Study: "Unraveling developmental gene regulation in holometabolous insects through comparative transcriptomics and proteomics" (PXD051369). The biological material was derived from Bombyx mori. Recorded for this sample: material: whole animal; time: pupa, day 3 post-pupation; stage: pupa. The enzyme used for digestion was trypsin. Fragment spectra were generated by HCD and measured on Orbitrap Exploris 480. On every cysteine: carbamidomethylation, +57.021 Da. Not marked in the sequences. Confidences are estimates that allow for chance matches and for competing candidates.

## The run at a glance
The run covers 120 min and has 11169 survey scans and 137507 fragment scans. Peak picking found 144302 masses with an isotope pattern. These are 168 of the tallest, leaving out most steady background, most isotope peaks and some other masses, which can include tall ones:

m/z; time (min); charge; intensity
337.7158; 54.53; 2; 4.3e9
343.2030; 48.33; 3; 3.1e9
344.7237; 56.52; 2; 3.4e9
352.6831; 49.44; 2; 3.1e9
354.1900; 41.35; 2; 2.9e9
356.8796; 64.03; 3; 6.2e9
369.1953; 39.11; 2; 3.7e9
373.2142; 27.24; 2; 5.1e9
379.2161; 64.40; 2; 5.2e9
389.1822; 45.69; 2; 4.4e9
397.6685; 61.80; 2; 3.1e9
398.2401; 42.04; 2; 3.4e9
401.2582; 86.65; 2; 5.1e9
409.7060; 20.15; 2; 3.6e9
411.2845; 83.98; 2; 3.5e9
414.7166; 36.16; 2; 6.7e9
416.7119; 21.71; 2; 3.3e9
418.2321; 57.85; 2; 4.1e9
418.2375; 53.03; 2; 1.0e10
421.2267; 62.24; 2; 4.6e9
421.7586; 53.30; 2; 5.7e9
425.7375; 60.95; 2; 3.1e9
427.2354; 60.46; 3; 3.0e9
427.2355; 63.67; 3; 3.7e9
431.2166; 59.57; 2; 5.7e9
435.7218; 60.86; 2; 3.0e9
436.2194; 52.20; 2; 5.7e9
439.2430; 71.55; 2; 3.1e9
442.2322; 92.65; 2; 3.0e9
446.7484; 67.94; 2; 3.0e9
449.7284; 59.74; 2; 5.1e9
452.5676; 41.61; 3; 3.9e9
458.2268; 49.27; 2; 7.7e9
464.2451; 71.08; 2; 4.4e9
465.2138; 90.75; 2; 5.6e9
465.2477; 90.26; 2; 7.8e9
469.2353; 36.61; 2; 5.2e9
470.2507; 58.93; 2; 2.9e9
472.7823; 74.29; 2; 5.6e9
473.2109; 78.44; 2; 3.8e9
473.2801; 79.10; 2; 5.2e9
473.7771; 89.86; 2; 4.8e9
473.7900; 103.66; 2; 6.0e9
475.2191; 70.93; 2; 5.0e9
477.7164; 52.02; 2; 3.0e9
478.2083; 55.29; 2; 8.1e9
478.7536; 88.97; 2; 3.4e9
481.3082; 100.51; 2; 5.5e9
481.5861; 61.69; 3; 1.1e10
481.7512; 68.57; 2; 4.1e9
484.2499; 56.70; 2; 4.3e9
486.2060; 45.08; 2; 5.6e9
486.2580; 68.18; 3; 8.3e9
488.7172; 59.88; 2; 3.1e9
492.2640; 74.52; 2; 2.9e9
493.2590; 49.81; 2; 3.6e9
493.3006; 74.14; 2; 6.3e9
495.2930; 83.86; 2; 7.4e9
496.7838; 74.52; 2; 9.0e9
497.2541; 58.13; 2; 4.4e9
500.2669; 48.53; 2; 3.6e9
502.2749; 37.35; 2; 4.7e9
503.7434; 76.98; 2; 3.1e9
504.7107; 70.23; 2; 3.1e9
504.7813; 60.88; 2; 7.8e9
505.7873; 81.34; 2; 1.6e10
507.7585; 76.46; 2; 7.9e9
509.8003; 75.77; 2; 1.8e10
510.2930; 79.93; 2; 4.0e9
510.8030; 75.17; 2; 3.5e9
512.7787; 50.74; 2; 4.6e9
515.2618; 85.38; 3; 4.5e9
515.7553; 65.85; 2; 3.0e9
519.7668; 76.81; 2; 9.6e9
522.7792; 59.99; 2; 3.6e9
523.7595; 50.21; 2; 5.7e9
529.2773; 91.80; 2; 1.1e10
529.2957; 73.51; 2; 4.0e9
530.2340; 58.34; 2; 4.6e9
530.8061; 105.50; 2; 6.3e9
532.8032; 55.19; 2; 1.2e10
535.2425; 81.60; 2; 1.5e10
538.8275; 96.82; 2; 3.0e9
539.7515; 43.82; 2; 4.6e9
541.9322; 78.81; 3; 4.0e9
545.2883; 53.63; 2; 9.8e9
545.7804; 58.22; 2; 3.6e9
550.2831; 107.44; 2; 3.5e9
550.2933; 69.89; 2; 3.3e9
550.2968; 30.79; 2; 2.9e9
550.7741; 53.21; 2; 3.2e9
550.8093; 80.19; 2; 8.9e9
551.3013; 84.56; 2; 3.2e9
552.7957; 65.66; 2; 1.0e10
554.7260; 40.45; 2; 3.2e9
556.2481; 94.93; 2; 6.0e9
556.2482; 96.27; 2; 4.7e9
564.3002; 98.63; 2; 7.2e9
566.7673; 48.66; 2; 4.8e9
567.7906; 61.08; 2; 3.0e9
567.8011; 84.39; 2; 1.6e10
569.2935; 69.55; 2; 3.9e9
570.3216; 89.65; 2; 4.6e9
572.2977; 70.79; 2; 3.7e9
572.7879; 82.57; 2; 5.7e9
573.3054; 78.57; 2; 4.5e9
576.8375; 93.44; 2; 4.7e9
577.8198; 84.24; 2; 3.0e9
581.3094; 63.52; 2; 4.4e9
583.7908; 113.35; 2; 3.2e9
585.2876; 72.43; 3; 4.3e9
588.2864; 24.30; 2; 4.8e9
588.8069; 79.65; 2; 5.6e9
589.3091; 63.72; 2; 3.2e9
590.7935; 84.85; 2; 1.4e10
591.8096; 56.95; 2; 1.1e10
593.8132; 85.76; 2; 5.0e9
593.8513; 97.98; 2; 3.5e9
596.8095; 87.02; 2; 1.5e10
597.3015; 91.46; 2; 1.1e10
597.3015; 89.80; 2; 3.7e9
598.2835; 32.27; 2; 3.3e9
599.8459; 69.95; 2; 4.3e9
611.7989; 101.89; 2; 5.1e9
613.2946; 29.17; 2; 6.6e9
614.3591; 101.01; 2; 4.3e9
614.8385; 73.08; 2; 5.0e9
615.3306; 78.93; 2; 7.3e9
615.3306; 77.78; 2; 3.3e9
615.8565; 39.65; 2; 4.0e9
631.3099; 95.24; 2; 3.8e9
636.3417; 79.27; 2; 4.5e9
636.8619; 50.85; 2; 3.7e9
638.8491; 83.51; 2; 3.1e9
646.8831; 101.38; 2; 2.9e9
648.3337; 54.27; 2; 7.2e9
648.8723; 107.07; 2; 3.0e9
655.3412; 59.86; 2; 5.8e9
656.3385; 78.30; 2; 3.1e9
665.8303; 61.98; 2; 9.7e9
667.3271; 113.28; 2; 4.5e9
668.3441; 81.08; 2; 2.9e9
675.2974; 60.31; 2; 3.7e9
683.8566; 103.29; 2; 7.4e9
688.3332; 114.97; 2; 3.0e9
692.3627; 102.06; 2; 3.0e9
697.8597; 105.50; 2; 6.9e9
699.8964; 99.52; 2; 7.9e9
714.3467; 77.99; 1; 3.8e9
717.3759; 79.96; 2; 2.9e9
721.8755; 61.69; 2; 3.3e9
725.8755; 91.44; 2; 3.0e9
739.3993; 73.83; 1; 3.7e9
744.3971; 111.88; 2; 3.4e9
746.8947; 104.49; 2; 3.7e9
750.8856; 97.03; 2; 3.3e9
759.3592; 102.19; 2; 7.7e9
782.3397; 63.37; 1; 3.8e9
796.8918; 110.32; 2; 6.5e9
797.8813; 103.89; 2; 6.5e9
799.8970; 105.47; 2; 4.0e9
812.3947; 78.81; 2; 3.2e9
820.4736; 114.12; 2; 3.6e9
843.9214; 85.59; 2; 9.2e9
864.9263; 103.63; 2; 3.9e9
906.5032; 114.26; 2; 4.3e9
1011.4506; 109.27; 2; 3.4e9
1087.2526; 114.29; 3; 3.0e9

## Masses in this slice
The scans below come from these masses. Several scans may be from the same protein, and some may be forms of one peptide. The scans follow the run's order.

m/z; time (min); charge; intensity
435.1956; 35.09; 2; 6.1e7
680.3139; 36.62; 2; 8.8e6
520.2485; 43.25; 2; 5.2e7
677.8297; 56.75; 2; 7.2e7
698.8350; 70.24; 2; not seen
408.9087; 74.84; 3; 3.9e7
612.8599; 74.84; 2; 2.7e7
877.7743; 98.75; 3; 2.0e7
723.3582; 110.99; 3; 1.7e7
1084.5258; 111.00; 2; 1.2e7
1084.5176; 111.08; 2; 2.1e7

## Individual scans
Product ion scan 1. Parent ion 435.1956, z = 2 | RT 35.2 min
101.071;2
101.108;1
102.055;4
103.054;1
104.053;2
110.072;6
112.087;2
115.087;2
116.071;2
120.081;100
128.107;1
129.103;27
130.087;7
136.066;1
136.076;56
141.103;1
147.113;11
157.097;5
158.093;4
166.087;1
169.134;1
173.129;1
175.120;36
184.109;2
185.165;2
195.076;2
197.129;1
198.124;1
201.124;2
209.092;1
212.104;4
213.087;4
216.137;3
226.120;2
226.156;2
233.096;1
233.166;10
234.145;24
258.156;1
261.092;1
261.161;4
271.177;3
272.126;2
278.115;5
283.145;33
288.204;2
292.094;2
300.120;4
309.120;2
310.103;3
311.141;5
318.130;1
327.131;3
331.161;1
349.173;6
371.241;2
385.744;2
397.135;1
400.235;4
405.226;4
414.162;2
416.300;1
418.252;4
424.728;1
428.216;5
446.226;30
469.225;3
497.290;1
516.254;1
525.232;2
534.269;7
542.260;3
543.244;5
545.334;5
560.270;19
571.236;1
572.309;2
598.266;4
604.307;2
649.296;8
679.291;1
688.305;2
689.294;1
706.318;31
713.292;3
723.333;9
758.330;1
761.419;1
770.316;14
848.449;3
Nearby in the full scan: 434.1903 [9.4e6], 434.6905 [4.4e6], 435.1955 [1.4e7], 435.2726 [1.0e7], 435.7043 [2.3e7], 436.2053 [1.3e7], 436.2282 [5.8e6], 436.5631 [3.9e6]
Peptide matches:
- VGDEFM(ox)R: almost certain
Ions assigned: F immonium 120.081, y1 175.120, y6-CH4SO 706.318, a2 129.103, y6 770.316, y5-CH4SO 649.296, y4-CH4SO 534.269, b2 157.097, y3-CH4SO 405.226, E immonium 102.055, y1-NH3 158.093, y4 598.266, y5 713.292, y3 469.225, b3 272.126, R-NH3 immonium 112.087, M immonium 104.053, y2-CH4SO 258.156

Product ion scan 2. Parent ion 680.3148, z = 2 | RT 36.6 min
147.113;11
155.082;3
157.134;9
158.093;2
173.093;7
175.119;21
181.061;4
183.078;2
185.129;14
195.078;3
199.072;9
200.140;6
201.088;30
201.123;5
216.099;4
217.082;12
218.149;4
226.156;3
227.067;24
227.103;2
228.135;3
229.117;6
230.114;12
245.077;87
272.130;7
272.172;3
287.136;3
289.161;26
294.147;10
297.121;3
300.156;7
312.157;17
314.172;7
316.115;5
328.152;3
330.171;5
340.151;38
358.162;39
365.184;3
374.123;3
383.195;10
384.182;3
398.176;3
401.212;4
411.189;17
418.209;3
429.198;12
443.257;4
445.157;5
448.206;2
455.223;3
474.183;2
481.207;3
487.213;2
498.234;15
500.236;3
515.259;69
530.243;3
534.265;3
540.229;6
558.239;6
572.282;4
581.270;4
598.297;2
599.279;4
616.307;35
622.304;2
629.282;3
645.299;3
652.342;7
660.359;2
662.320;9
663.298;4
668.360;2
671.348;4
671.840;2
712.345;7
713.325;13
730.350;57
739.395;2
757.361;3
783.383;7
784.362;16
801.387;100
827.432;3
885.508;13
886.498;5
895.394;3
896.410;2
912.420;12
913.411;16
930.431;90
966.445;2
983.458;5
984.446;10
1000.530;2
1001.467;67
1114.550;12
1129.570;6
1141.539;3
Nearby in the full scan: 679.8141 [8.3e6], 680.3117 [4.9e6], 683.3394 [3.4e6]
Peptide matches:
- EDLAEANTPENR with an M+1 precursor: almost certain
Ions assigned: y7 801.387, y8 930.431, b2 245.077, y4 515.259, y9 1001.467, y6 730.350, b3 358.162, b3-H2O 340.151, y5 616.307, int(AE) 201.088, y2 289.161, b2-H2O 227.067, y1 175.119, b4-H2O 411.189, y8-NH3 913.411, y7-NH3 784.362, y4-NH3 498.234, int(LA) 185.129, y6-NH3 713.325, y8-H2O 912.420, b4 429.198, a2 217.082, y10 1114.550, y9-NH3 984.446, int(LA-CO) 157.134, int(AE-CO) 173.093, int(LAE) 314.172, int(DLA) 300.156, y7-H2O 783.383, y6-H2O 712.345, b5-H2O 540.229, int(DL) 229.117, b5 558.239, int(DL-CO) 201.123, y9-H2O 983.458, int(NT) 216.099, y5-NH3 599.279, a5 530.243, int(ANT) 287.136, b6 629.282, y3 418.209, int(TPE) 328.152, y5-H2O 598.297, int(PE) 227.103, int(AE-H2O) 183.078, y1-NH3 158.093

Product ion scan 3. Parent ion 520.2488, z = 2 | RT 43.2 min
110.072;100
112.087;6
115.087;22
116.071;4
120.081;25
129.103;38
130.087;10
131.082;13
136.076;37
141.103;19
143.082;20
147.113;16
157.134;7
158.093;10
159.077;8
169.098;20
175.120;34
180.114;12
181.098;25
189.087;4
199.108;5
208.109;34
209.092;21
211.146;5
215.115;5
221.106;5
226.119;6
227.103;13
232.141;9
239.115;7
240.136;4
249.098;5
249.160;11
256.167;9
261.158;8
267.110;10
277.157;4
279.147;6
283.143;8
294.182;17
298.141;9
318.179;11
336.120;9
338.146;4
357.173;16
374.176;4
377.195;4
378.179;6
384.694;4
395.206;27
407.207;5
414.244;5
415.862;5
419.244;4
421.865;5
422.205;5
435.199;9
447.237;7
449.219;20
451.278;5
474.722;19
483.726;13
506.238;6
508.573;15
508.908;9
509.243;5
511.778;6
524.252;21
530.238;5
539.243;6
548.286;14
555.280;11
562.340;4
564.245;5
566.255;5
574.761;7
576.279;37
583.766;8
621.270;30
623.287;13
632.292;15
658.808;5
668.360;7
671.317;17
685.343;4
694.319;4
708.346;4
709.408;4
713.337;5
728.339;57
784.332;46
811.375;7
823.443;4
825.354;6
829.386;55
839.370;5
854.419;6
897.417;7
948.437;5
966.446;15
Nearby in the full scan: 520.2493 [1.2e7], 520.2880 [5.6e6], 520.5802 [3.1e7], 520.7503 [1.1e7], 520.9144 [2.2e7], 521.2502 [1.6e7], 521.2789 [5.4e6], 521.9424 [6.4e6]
Peptide matches:
- AAIYGDMGNK: almost certain
Ions assigned: y7 784.332, y1-H2O 129.103, Y immonium 136.076, y6 621.270, a2 115.087, y4 449.219, b2 143.082, y1 147.113, y3 318.179, y1-NH3 130.087, b3 256.167, y2 261.158, y8 897.417, y5 564.245
Looks chimeric with: QPAPAEHTGFEYGR (3+, m/z 520.58): y1 175.120, b2 226.119, y2 232.141, y3 395.206, y4 524.252, y5 671.317, y6 728.339, y7 829.386, y8 966.446

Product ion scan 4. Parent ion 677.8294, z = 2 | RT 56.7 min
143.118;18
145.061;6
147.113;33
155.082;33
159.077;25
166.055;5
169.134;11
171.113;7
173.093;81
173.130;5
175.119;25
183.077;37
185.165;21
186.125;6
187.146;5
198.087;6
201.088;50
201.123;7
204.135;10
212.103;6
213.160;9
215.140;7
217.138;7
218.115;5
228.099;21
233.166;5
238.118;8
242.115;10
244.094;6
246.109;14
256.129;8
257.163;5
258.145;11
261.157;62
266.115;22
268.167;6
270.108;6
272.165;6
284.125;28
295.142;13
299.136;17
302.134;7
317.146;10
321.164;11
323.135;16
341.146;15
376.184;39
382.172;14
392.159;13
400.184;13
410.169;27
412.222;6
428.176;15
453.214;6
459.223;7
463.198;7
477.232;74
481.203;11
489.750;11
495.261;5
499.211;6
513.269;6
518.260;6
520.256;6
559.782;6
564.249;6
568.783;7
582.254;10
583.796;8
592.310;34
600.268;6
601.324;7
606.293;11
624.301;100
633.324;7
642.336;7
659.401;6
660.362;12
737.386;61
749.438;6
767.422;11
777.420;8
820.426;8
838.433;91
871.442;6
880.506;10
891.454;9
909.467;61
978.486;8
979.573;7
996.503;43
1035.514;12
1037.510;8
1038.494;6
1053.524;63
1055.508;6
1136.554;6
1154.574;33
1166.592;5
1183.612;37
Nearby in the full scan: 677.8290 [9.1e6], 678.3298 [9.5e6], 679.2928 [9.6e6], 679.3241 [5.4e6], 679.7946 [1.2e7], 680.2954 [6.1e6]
Peptide matches:
- EATGSATLFTDGGK: almost certain
Ions assigned: y6 624.301, y8 838.433, a2 173.093, y5 477.232, y11 1053.524, y3 261.157, y7 737.386, y9 909.467, b2 201.088, y10 996.503, y4 376.184, b2-H2O 183.077, y12 1154.574, y1 147.113, b3-H2O 284.125, int(TG) 159.077, int(TGS-H2O) 228.099, b4-H2O 341.146, b5-H2O 428.176, int(TGS) 246.109, y11-H2O 1035.514, y6-H2O 606.293, y10-H2O^2 489.750, y2 204.135, int(ATGS) 317.146, y9-H2O 891.454, y8-H2O 820.426, y10-H2O 978.486, b3 302.134, y5-H2O 459.223, y12-H2O^2 568.783, int(TL) 215.140, y11-H2O^2 518.260, b7-H2O 600.268, y12-H2O 1136.554, b6-H2O 499.211, int(GS) 145.061, y2-H2O 186.125, int(TL-CO) 187.146

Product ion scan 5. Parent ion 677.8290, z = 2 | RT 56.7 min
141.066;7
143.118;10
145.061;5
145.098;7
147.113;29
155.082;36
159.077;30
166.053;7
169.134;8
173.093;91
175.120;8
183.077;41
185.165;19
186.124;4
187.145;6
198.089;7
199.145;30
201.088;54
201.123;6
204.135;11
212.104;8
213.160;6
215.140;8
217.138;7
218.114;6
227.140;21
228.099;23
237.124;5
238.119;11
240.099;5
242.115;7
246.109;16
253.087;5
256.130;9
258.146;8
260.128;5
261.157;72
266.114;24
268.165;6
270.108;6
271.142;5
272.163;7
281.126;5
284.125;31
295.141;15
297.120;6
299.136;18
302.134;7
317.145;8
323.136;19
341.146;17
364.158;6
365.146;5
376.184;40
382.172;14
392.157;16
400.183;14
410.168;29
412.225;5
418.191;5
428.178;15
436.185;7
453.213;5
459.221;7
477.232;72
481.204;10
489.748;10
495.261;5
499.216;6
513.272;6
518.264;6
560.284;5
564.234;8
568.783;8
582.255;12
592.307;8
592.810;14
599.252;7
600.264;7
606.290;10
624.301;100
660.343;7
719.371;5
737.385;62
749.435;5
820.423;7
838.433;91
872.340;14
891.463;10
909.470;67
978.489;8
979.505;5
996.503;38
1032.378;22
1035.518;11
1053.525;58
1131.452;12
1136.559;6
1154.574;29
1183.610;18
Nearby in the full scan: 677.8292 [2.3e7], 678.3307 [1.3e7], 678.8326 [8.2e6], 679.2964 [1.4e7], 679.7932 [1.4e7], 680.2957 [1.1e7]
The same precursor as scan 4 and at about the same time. Recurring here: that scan's y5, y6, y7, y8, y9, y10, y11 and y12.
Peptide matches:
- EATGSATLFTDGGK: almost certain
Ions assigned: y6 624.301, a2 173.093, y8 838.433, y3 261.157, y5 477.232, y9 909.470, y7 737.385, y11 1053.525, b2 201.088, b2-H2O 183.077, y4 376.184, y10 996.503, b3-H2O 284.125, int(TG) 159.077, y12 1154.574, y1 147.113, int(TGS-H2O) 228.099, b4-H2O 341.146, int(TGS) 246.109, b5-H2O 428.178, y2 204.135, y11-H2O 1035.518, y10-H2O^2 489.748, y6-H2O 606.290, y9-H2O 891.463, y12-H2O^2 568.783, y10-H2O 978.489, int(ATGS) 317.145, int(TL) 215.140, y5-H2O 459.221, y8-H2O 820.423, b7-H2O 600.264, b3 302.134, int(TG-H2O) 141.066, b6-H2O 499.216, int(TL-CO) 187.145, y12-H2O 1136.559, y11-H2O^2 518.264, int(GS) 145.061, y7-H2O 719.371, y2-H2O 186.124

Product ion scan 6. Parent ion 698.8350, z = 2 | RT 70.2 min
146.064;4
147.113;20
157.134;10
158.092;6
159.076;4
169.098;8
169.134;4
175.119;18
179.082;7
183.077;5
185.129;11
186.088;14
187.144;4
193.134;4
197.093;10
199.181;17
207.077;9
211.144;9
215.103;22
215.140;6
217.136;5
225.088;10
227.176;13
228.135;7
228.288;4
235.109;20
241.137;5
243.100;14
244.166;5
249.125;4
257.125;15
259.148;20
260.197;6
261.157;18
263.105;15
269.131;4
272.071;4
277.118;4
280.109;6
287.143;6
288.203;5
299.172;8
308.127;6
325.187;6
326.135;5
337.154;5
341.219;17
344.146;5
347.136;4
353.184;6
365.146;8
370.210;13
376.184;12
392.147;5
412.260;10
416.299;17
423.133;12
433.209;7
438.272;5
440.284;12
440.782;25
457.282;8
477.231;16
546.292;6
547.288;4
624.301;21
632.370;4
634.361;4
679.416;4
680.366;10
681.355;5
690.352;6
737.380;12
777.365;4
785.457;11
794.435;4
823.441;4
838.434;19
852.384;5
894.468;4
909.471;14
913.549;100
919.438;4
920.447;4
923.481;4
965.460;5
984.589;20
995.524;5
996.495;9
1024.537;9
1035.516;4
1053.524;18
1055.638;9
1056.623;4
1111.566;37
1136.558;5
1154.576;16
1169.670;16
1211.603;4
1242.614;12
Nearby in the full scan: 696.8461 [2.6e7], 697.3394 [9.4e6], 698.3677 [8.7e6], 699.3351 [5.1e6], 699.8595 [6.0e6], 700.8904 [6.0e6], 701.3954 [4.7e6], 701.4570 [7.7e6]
Against scan 4, this peptide measures about 42.01 Da heavier. Shared peaks include scan 4's y5, y6, y7, y8, y9, y10, y11 and y12. Shifted by that mass: that scan's b2 to 243.100, b3 to 344.146.
Peptide matches:
- (ac)-EATGSATLFTDGGK: more likely than not
Ions assigned: a2 215.103, y6 624.301, y1 147.113, y8 838.434, y11 1053.524, y3 261.157, y5 477.231, y12 1154.576, b2 243.100, y9 909.471, y7 737.380, y4 376.184, b2-H2O 225.088, y10 996.495, b3 344.146, b3-H2O 326.135, y12-H2O 1136.558, y11-H2O 1035.516, b9 920.447

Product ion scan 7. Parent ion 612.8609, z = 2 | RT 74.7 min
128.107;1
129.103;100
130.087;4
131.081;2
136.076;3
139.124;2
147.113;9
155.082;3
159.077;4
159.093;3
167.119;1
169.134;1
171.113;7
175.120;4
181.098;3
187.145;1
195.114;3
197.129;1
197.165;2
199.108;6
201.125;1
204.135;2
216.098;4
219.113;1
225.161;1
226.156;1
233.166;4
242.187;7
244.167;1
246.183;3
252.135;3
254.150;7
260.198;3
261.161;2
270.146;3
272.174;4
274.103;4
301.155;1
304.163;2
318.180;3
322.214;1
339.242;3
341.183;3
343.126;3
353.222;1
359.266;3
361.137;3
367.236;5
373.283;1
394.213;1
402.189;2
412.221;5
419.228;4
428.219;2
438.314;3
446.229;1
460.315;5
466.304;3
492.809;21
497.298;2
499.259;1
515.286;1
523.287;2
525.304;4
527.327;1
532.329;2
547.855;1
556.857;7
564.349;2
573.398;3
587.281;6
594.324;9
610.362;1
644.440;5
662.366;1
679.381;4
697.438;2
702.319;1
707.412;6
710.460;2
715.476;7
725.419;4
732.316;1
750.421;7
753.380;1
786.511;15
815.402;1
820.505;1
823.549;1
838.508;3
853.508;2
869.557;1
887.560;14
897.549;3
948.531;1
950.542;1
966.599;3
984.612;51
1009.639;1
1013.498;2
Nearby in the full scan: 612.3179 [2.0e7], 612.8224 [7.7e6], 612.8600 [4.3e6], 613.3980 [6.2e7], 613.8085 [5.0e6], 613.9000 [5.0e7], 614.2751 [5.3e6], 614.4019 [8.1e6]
Peptide matches:
- SQWIHTVLLK: highly likely
Ions assigned: y1-H2O 129.103, y1 147.113, y1-NH3 130.087, b2 216.098, y5 573.398, y2 260.198, W immonium 159.093, y6 710.460, y3 373.283, y8 1009.639, y7 823.549, b6 753.380
Looks chimeric with: IKPTAAALSLIK (2+, m/z 613.40): b2 242.187, b3 339.242, y4 460.315, y6 644.440, y7 715.476, y8 786.511, y9 887.560, b10 966.599, y10 984.612

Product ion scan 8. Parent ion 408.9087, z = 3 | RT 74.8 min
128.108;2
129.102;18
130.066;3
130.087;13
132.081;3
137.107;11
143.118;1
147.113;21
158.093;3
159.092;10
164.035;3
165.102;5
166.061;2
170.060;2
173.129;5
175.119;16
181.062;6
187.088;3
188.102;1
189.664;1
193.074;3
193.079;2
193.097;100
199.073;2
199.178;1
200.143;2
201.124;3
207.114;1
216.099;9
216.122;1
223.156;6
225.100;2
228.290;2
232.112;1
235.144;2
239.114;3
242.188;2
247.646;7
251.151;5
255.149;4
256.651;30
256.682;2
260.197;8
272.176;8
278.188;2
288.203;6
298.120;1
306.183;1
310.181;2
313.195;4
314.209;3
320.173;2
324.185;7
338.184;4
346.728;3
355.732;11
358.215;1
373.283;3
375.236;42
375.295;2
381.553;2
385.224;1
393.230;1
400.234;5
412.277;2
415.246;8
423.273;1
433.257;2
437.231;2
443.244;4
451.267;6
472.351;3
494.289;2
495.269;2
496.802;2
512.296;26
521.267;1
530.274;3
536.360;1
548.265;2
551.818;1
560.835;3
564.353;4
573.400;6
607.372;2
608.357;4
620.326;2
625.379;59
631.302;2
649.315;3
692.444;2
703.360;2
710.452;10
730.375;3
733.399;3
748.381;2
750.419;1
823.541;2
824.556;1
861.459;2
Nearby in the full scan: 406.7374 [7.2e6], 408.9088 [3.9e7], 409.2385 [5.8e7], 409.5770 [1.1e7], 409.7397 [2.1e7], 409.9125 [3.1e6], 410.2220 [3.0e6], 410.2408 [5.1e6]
The same neutral mass as scan 7, in a different charge state and at about the same time. Shared peaks include that scan's b2, y1, y2, y3, y5, y6 and y7.
Peptide matches:
- SQWIHTVLLK: almost certain
Ions assigned: y1 147.113, y1-H2O 129.102, y1-NH3 130.087, y6^2 355.732, W immonium 159.092, y6 710.452, b2 216.099, y2 260.197, y5 573.400, y3 373.283, y4 472.351, y9-NH3^2 560.835, y6-H2O^2 346.728, y7^2 412.277, y8-NH3^2 496.802, y6-H2O 692.444, y7 823.541, y2-H2O 242.188, b2-NH3 199.073, a2 188.102

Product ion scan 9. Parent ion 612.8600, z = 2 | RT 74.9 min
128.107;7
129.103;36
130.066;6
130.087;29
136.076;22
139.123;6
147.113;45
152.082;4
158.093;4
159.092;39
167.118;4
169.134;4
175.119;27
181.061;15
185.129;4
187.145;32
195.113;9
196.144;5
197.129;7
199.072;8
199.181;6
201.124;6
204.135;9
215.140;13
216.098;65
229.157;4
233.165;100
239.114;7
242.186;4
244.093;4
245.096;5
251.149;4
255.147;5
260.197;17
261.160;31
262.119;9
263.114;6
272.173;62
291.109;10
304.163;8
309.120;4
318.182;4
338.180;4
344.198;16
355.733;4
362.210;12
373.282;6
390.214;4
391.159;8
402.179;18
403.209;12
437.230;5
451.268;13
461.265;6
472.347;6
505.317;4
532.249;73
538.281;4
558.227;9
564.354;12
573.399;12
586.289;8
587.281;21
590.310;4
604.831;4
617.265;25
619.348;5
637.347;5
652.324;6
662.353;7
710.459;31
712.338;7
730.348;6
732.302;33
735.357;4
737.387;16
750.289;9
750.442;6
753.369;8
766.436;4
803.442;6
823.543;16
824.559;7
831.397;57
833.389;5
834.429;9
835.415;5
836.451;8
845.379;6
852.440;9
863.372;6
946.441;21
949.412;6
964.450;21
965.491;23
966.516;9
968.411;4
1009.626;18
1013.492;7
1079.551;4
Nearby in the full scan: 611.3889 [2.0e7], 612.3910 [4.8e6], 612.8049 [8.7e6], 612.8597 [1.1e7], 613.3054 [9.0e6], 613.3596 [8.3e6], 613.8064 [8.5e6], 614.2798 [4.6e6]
Same neutral mass as scan 8, at another charge and at about the same time. The peaks in common include that scan's y1, y2, y3, y4, y5, y6, y6^2 and y7.
Peptide matches:
- SQWIHTVLLK: almost certain
Ions assigned: b2 216.098, y1 147.113, W immonium 159.092, y1-H2O 129.103, y6 710.459, y1-NH3 130.087, y8 1009.626, b3 402.179, y2 260.197, y7 823.543, int(IHTV) 451.268, y5 573.399, b7 852.440, b7-H2O 834.429, b6 753.369, b2-NH3 199.072, y3 373.282, y4 472.347, b5 652.324, b7-NH3 835.415, int(WIH) 437.230, y8^2 505.317, y6^2 355.733, y2-H2O 242.186, b6-H2O 735.357, int(WIHT) 538.281

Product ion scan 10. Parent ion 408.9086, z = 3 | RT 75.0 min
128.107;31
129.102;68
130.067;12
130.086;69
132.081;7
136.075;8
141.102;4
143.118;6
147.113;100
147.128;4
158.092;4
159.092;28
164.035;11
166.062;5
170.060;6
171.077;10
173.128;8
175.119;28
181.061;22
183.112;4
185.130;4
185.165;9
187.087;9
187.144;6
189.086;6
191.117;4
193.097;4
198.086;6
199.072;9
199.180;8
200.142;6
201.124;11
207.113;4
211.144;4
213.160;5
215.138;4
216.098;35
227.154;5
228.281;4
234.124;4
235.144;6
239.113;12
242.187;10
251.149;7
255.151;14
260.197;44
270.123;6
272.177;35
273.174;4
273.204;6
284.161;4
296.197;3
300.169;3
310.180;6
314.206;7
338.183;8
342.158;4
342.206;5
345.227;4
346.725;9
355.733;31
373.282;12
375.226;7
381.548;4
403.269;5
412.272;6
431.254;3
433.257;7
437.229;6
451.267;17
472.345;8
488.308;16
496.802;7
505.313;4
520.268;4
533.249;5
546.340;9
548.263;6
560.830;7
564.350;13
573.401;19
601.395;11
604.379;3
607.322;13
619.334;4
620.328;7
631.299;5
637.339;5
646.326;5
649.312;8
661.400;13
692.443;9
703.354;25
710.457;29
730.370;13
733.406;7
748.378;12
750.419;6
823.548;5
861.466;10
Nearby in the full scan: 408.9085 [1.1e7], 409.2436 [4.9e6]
Same precursor as scan 8 and at about the same time. Shared peaks include scan 8's y2, y3, y4, y5, y6, y6^2, y7 and y7^2.
Peptide matches:
- SQWIHTVLLK: almost certain
Ions assigned: y1 147.113, y1-NH3 130.086, y1-H2O 129.102, y2 260.197, b2 216.098, y6^2 355.733, y6 710.457, W immonium 159.092, y5 573.401, int(IHTV) 451.267, y3 373.282, y2-H2O 242.187, y6-H2O 692.443, y6-H2O^2 346.725, b2-NH3 199.072, y4 472.345, int(HTV) 338.183, int(TVL) 314.206, y9-NH3^2 560.830, y8-NH3^2 496.802, y3^2 187.144, y7^2 412.272, b2-H2O 198.086, int(WIH) 437.229, y7-H2O^2 403.269, y7 823.548, y8^2 505.313, int(TVL-H2O) 296.197

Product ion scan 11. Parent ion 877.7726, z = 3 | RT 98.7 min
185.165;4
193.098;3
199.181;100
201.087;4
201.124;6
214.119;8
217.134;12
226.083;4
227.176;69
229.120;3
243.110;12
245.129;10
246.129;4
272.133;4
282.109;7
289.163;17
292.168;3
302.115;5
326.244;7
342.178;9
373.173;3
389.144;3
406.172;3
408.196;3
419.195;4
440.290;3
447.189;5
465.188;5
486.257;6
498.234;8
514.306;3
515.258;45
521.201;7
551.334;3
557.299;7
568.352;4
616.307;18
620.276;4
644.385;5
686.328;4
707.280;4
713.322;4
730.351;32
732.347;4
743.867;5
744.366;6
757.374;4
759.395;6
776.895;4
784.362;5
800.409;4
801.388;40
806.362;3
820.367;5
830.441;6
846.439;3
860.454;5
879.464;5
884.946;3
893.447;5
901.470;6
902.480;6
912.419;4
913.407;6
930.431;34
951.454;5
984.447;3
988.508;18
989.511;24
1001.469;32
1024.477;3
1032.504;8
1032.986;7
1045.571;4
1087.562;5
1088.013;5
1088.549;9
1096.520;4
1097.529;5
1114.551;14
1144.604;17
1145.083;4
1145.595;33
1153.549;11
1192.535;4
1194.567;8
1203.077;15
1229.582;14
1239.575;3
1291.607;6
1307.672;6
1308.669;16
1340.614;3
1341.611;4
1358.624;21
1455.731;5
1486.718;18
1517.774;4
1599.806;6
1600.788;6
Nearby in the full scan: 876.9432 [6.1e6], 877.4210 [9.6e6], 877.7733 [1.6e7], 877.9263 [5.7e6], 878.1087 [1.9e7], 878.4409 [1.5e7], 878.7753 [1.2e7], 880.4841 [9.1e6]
Peptide matches:
- LIVNQYDWLKEDLAEANTPENR: almost certain
Ions assigned: a2 199.181, b2 227.176, y4 515.258, y7 801.388, y8 930.431, b9 1145.595, y9 1001.469, y6 730.351, y12 1358.624, y5 616.307, y13 1486.718, y2 289.163, y20^2 1203.077, y11 1229.582, y10 1114.551, int(NQ) 243.110, y19^2 1153.549, int(VNQ) 342.178, int(VN) 214.119, y4-NH3 498.234, y20-NH3^2 1194.567, b3 326.244, int(NQYD) 521.201, y14 1599.806, int(DL-CO) 201.124, int(LKED) 486.257, b12^2 759.395, y13^2+i 744.366, y8-NH3 913.407, y7-NH3 784.362, y18-NH3^2 1088.013, y13^2 743.867, y15^2 893.447, y10-NH3 1097.529, int(DW) 302.115, int(AE) 201.087, y18^2 1096.520, y6-NH3 713.322, y8-H2O 912.419, y14^2 800.409, b12 1517.774, y12-NH3 1341.611, y2-NH3 272.133, b5 568.352, y9-NH3 984.447, int(NQY) 406.172, y12-H2O 1340.614, int(KED) 373.173, b7 846.439, b4 440.290, int(DL) 229.120
Looks chimeric with: DSPFYGVSAADVLQER (2+, m/z 877.42): b4 447.189, y7 830.441, y9 988.508, y11 1144.604, y12 1307.672

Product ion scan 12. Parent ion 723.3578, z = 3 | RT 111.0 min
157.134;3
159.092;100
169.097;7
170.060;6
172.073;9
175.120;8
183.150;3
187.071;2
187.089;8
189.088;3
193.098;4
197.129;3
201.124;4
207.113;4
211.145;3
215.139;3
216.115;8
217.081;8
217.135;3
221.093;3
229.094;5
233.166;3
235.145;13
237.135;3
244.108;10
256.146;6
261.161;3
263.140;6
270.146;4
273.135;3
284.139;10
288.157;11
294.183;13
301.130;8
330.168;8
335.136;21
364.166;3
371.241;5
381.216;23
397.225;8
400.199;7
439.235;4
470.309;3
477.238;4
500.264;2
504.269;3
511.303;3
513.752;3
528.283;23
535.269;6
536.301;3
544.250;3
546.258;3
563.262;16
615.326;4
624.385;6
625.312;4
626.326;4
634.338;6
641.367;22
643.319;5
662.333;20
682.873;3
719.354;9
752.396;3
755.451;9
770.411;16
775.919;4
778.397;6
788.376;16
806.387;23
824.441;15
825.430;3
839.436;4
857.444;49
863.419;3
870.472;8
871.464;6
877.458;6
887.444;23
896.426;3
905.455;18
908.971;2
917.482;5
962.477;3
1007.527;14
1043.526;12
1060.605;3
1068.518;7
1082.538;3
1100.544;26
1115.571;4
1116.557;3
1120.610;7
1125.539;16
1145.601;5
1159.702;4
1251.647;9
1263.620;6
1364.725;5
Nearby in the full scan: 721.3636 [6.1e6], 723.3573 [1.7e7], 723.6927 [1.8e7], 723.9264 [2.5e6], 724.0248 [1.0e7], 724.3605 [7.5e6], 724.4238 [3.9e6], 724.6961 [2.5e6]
Peptide matches:
- YVYHVGSVYGWSELFSFK: almost certain
Ions assigned: W immonium 159.092, y7 857.444, y9 1100.544, b7 806.387, y4 528.283, b8-H2O 887.444, y3 381.216, y5 641.367, b5 662.333, b8 905.455, b10 1125.539, y6 770.411, b7-H2O 788.376, b4 563.262, a2 235.145, y2 294.183, y8 1043.526, int(GW) 244.108, b6 719.354, int(GW-CO) 216.115, int(SE) 217.081, int(YH) 301.130, int(SEL) 330.168, b9 1068.518, int(VYH) 400.199, a4 535.269, b2 263.140, a8 877.458, a5 634.338, y10 1263.620, int(SELF) 477.238, int(YG-CO) 193.098, y7-H2O 839.436, int(HV) 237.135, int(LF) 261.161, int(YG) 221.093, y6-H2O 752.396, int(LF-CO) 233.166, int(SE-CO) 189.088, y15-NH3^2 863.419, int(YH-CO) 273.135, y8-NH3^2 513.752, y9-H2O 1082.538

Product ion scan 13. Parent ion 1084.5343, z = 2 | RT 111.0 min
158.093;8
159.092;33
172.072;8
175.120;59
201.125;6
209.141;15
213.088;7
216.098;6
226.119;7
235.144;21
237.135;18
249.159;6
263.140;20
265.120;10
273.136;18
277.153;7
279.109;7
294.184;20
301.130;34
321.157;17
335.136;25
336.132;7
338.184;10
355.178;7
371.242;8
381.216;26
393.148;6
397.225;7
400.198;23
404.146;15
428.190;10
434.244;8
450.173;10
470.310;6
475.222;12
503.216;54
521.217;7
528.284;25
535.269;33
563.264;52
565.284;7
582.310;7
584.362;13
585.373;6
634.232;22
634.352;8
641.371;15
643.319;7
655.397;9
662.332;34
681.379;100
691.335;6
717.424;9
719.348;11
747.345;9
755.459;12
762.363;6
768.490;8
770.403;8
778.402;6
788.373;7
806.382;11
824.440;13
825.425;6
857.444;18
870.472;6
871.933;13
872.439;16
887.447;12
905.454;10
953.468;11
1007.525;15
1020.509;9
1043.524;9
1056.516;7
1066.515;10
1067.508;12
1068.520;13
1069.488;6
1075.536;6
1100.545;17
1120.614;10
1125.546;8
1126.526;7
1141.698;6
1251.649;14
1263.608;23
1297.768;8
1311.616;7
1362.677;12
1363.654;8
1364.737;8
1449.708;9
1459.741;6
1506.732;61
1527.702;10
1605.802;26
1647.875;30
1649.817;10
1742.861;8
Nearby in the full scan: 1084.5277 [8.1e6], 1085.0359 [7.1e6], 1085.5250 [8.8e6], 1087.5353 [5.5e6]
Same neutral mass as scan 12, in a different charge state and at about the same time. Shared peaks include that scan's y2, y3, y4, y5, y7, y8, y9 and y10.
Peptide matches:
- YVYHVGSVYGWSELFSFK: almost certain
Ions assigned: y13 1506.732, b4 563.264, b5 662.332, a4 535.269, W immonium 159.092, y3 381.216, y14 1605.802, y4 528.284, y10 1263.608, int(VYH) 400.198, a2 235.144, b2 263.140, y2 294.184, y7 857.444, y9 1100.545, y15^2+i 872.439, y5 641.371, b9 1068.520, y15^2 871.933, y11 1362.677, b8-H2O 887.447, b6 719.348, b7 806.382, y16^2 953.468, b13 1527.702, b8 905.454, y8 1043.524, y12 1449.708, y15 1742.861, b10 1125.546, b7-H2O 788.373, b11 1311.616, y2-NH3 277.153, prec-H2O^2 1075.536

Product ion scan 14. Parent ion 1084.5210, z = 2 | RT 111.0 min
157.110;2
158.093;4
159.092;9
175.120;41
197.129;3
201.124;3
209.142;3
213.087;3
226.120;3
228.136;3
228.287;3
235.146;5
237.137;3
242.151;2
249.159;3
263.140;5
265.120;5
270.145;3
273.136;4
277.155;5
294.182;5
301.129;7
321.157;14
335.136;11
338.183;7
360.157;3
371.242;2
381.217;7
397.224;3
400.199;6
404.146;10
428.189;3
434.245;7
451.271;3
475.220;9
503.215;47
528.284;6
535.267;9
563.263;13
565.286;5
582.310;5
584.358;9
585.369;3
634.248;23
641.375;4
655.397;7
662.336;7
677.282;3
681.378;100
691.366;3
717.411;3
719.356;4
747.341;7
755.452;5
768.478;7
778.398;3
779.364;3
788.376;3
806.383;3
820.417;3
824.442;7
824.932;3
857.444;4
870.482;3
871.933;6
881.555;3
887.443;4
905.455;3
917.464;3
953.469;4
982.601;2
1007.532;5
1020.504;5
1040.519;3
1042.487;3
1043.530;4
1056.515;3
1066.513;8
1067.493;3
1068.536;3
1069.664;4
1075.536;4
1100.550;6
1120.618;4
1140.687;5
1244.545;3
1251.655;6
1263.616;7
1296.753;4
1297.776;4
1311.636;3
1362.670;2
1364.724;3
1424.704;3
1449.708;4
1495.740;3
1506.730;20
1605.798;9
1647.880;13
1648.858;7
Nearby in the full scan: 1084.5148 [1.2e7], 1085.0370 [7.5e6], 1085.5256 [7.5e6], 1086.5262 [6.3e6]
Same neutral mass as scan 12, at another charge and at about the same time. Recurring here: that scan's y2, y3, y4, y5, y7, y8, y9 and y10.
Peptide matches:
- YVYHVGSVYGWSELFSFK: highly likely
Ions assigned: y13 1506.730, b4 563.263, W immonium 159.092, y14 1605.798, a4 535.267, y3 381.217, y10 1263.616, b5 662.336, y4 528.284, int(VYH) 400.199, y9 1100.550, y15^2 871.933, y2-NH3 277.155, y2 294.182, b2 263.140, a2 235.146, y7 857.444, y12 1449.708, y16^2 953.469, b8-H2O 887.443, y8 1043.530, b6 719.356, prec-H2O^2 1075.536, y5 641.375, b7 806.383, a9 1040.519, b8 905.455, b9 1068.536, b7-H2O 788.376, b11 1311.636, y11 1362.670

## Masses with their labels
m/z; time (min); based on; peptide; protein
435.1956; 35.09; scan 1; VGDEFM(ox)R; Purple acid phosphatase (A0A8R2AIB5)
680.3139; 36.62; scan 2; EDLAEANTPENR with an M+1 precursor; Purple acid phosphatase (A0A8R2AIB5)
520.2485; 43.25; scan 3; AAIYGDMGNK; Purple acid phosphatase (A0A8R2AIB5)
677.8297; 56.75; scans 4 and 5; EATGSATLFTDGGK; Purple acid phosphatase (A0A8R2AIB5)
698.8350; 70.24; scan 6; (ac)-EATGSATLFTDGGK (uncertain); Purple acid phosphatase (A0A8R2AIB5), if the peptide is right
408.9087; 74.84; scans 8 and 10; SQWIHTVLLK; Purple acid phosphatase (A0A8R2AIB5)
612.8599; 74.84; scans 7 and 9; SQWIHTVLLK; Purple acid phosphatase (A0A8R2AIB5)
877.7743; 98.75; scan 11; LIVNQYDWLKEDLAEANTPENR; Purple acid phosphatase (A0A8R2AIB5)
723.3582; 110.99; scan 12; YVYHVGSVYGWSELFSFK; Purple acid phosphatase (A0A8R2AIB5)
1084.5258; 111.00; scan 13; YVYHVGSVYGWSELFSFK; Purple acid phosphatase (A0A8R2AIB5)
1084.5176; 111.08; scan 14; YVYHVGSVYGWSELFSFK; Purple acid phosphatase (A0A8R2AIB5)

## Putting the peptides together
- Scans 1, 2, 3, 4, 5, 7, 8, 9, 10, 11, 12, 13 and 14: 7 peptides of Purple acid phosphatase (A0A8R2AIB5). These scans cover residues 71-84, 88-97, 105-122, 134-143, 180-186 and 254-275 of its 433 residues. Scan 6 may belong here too.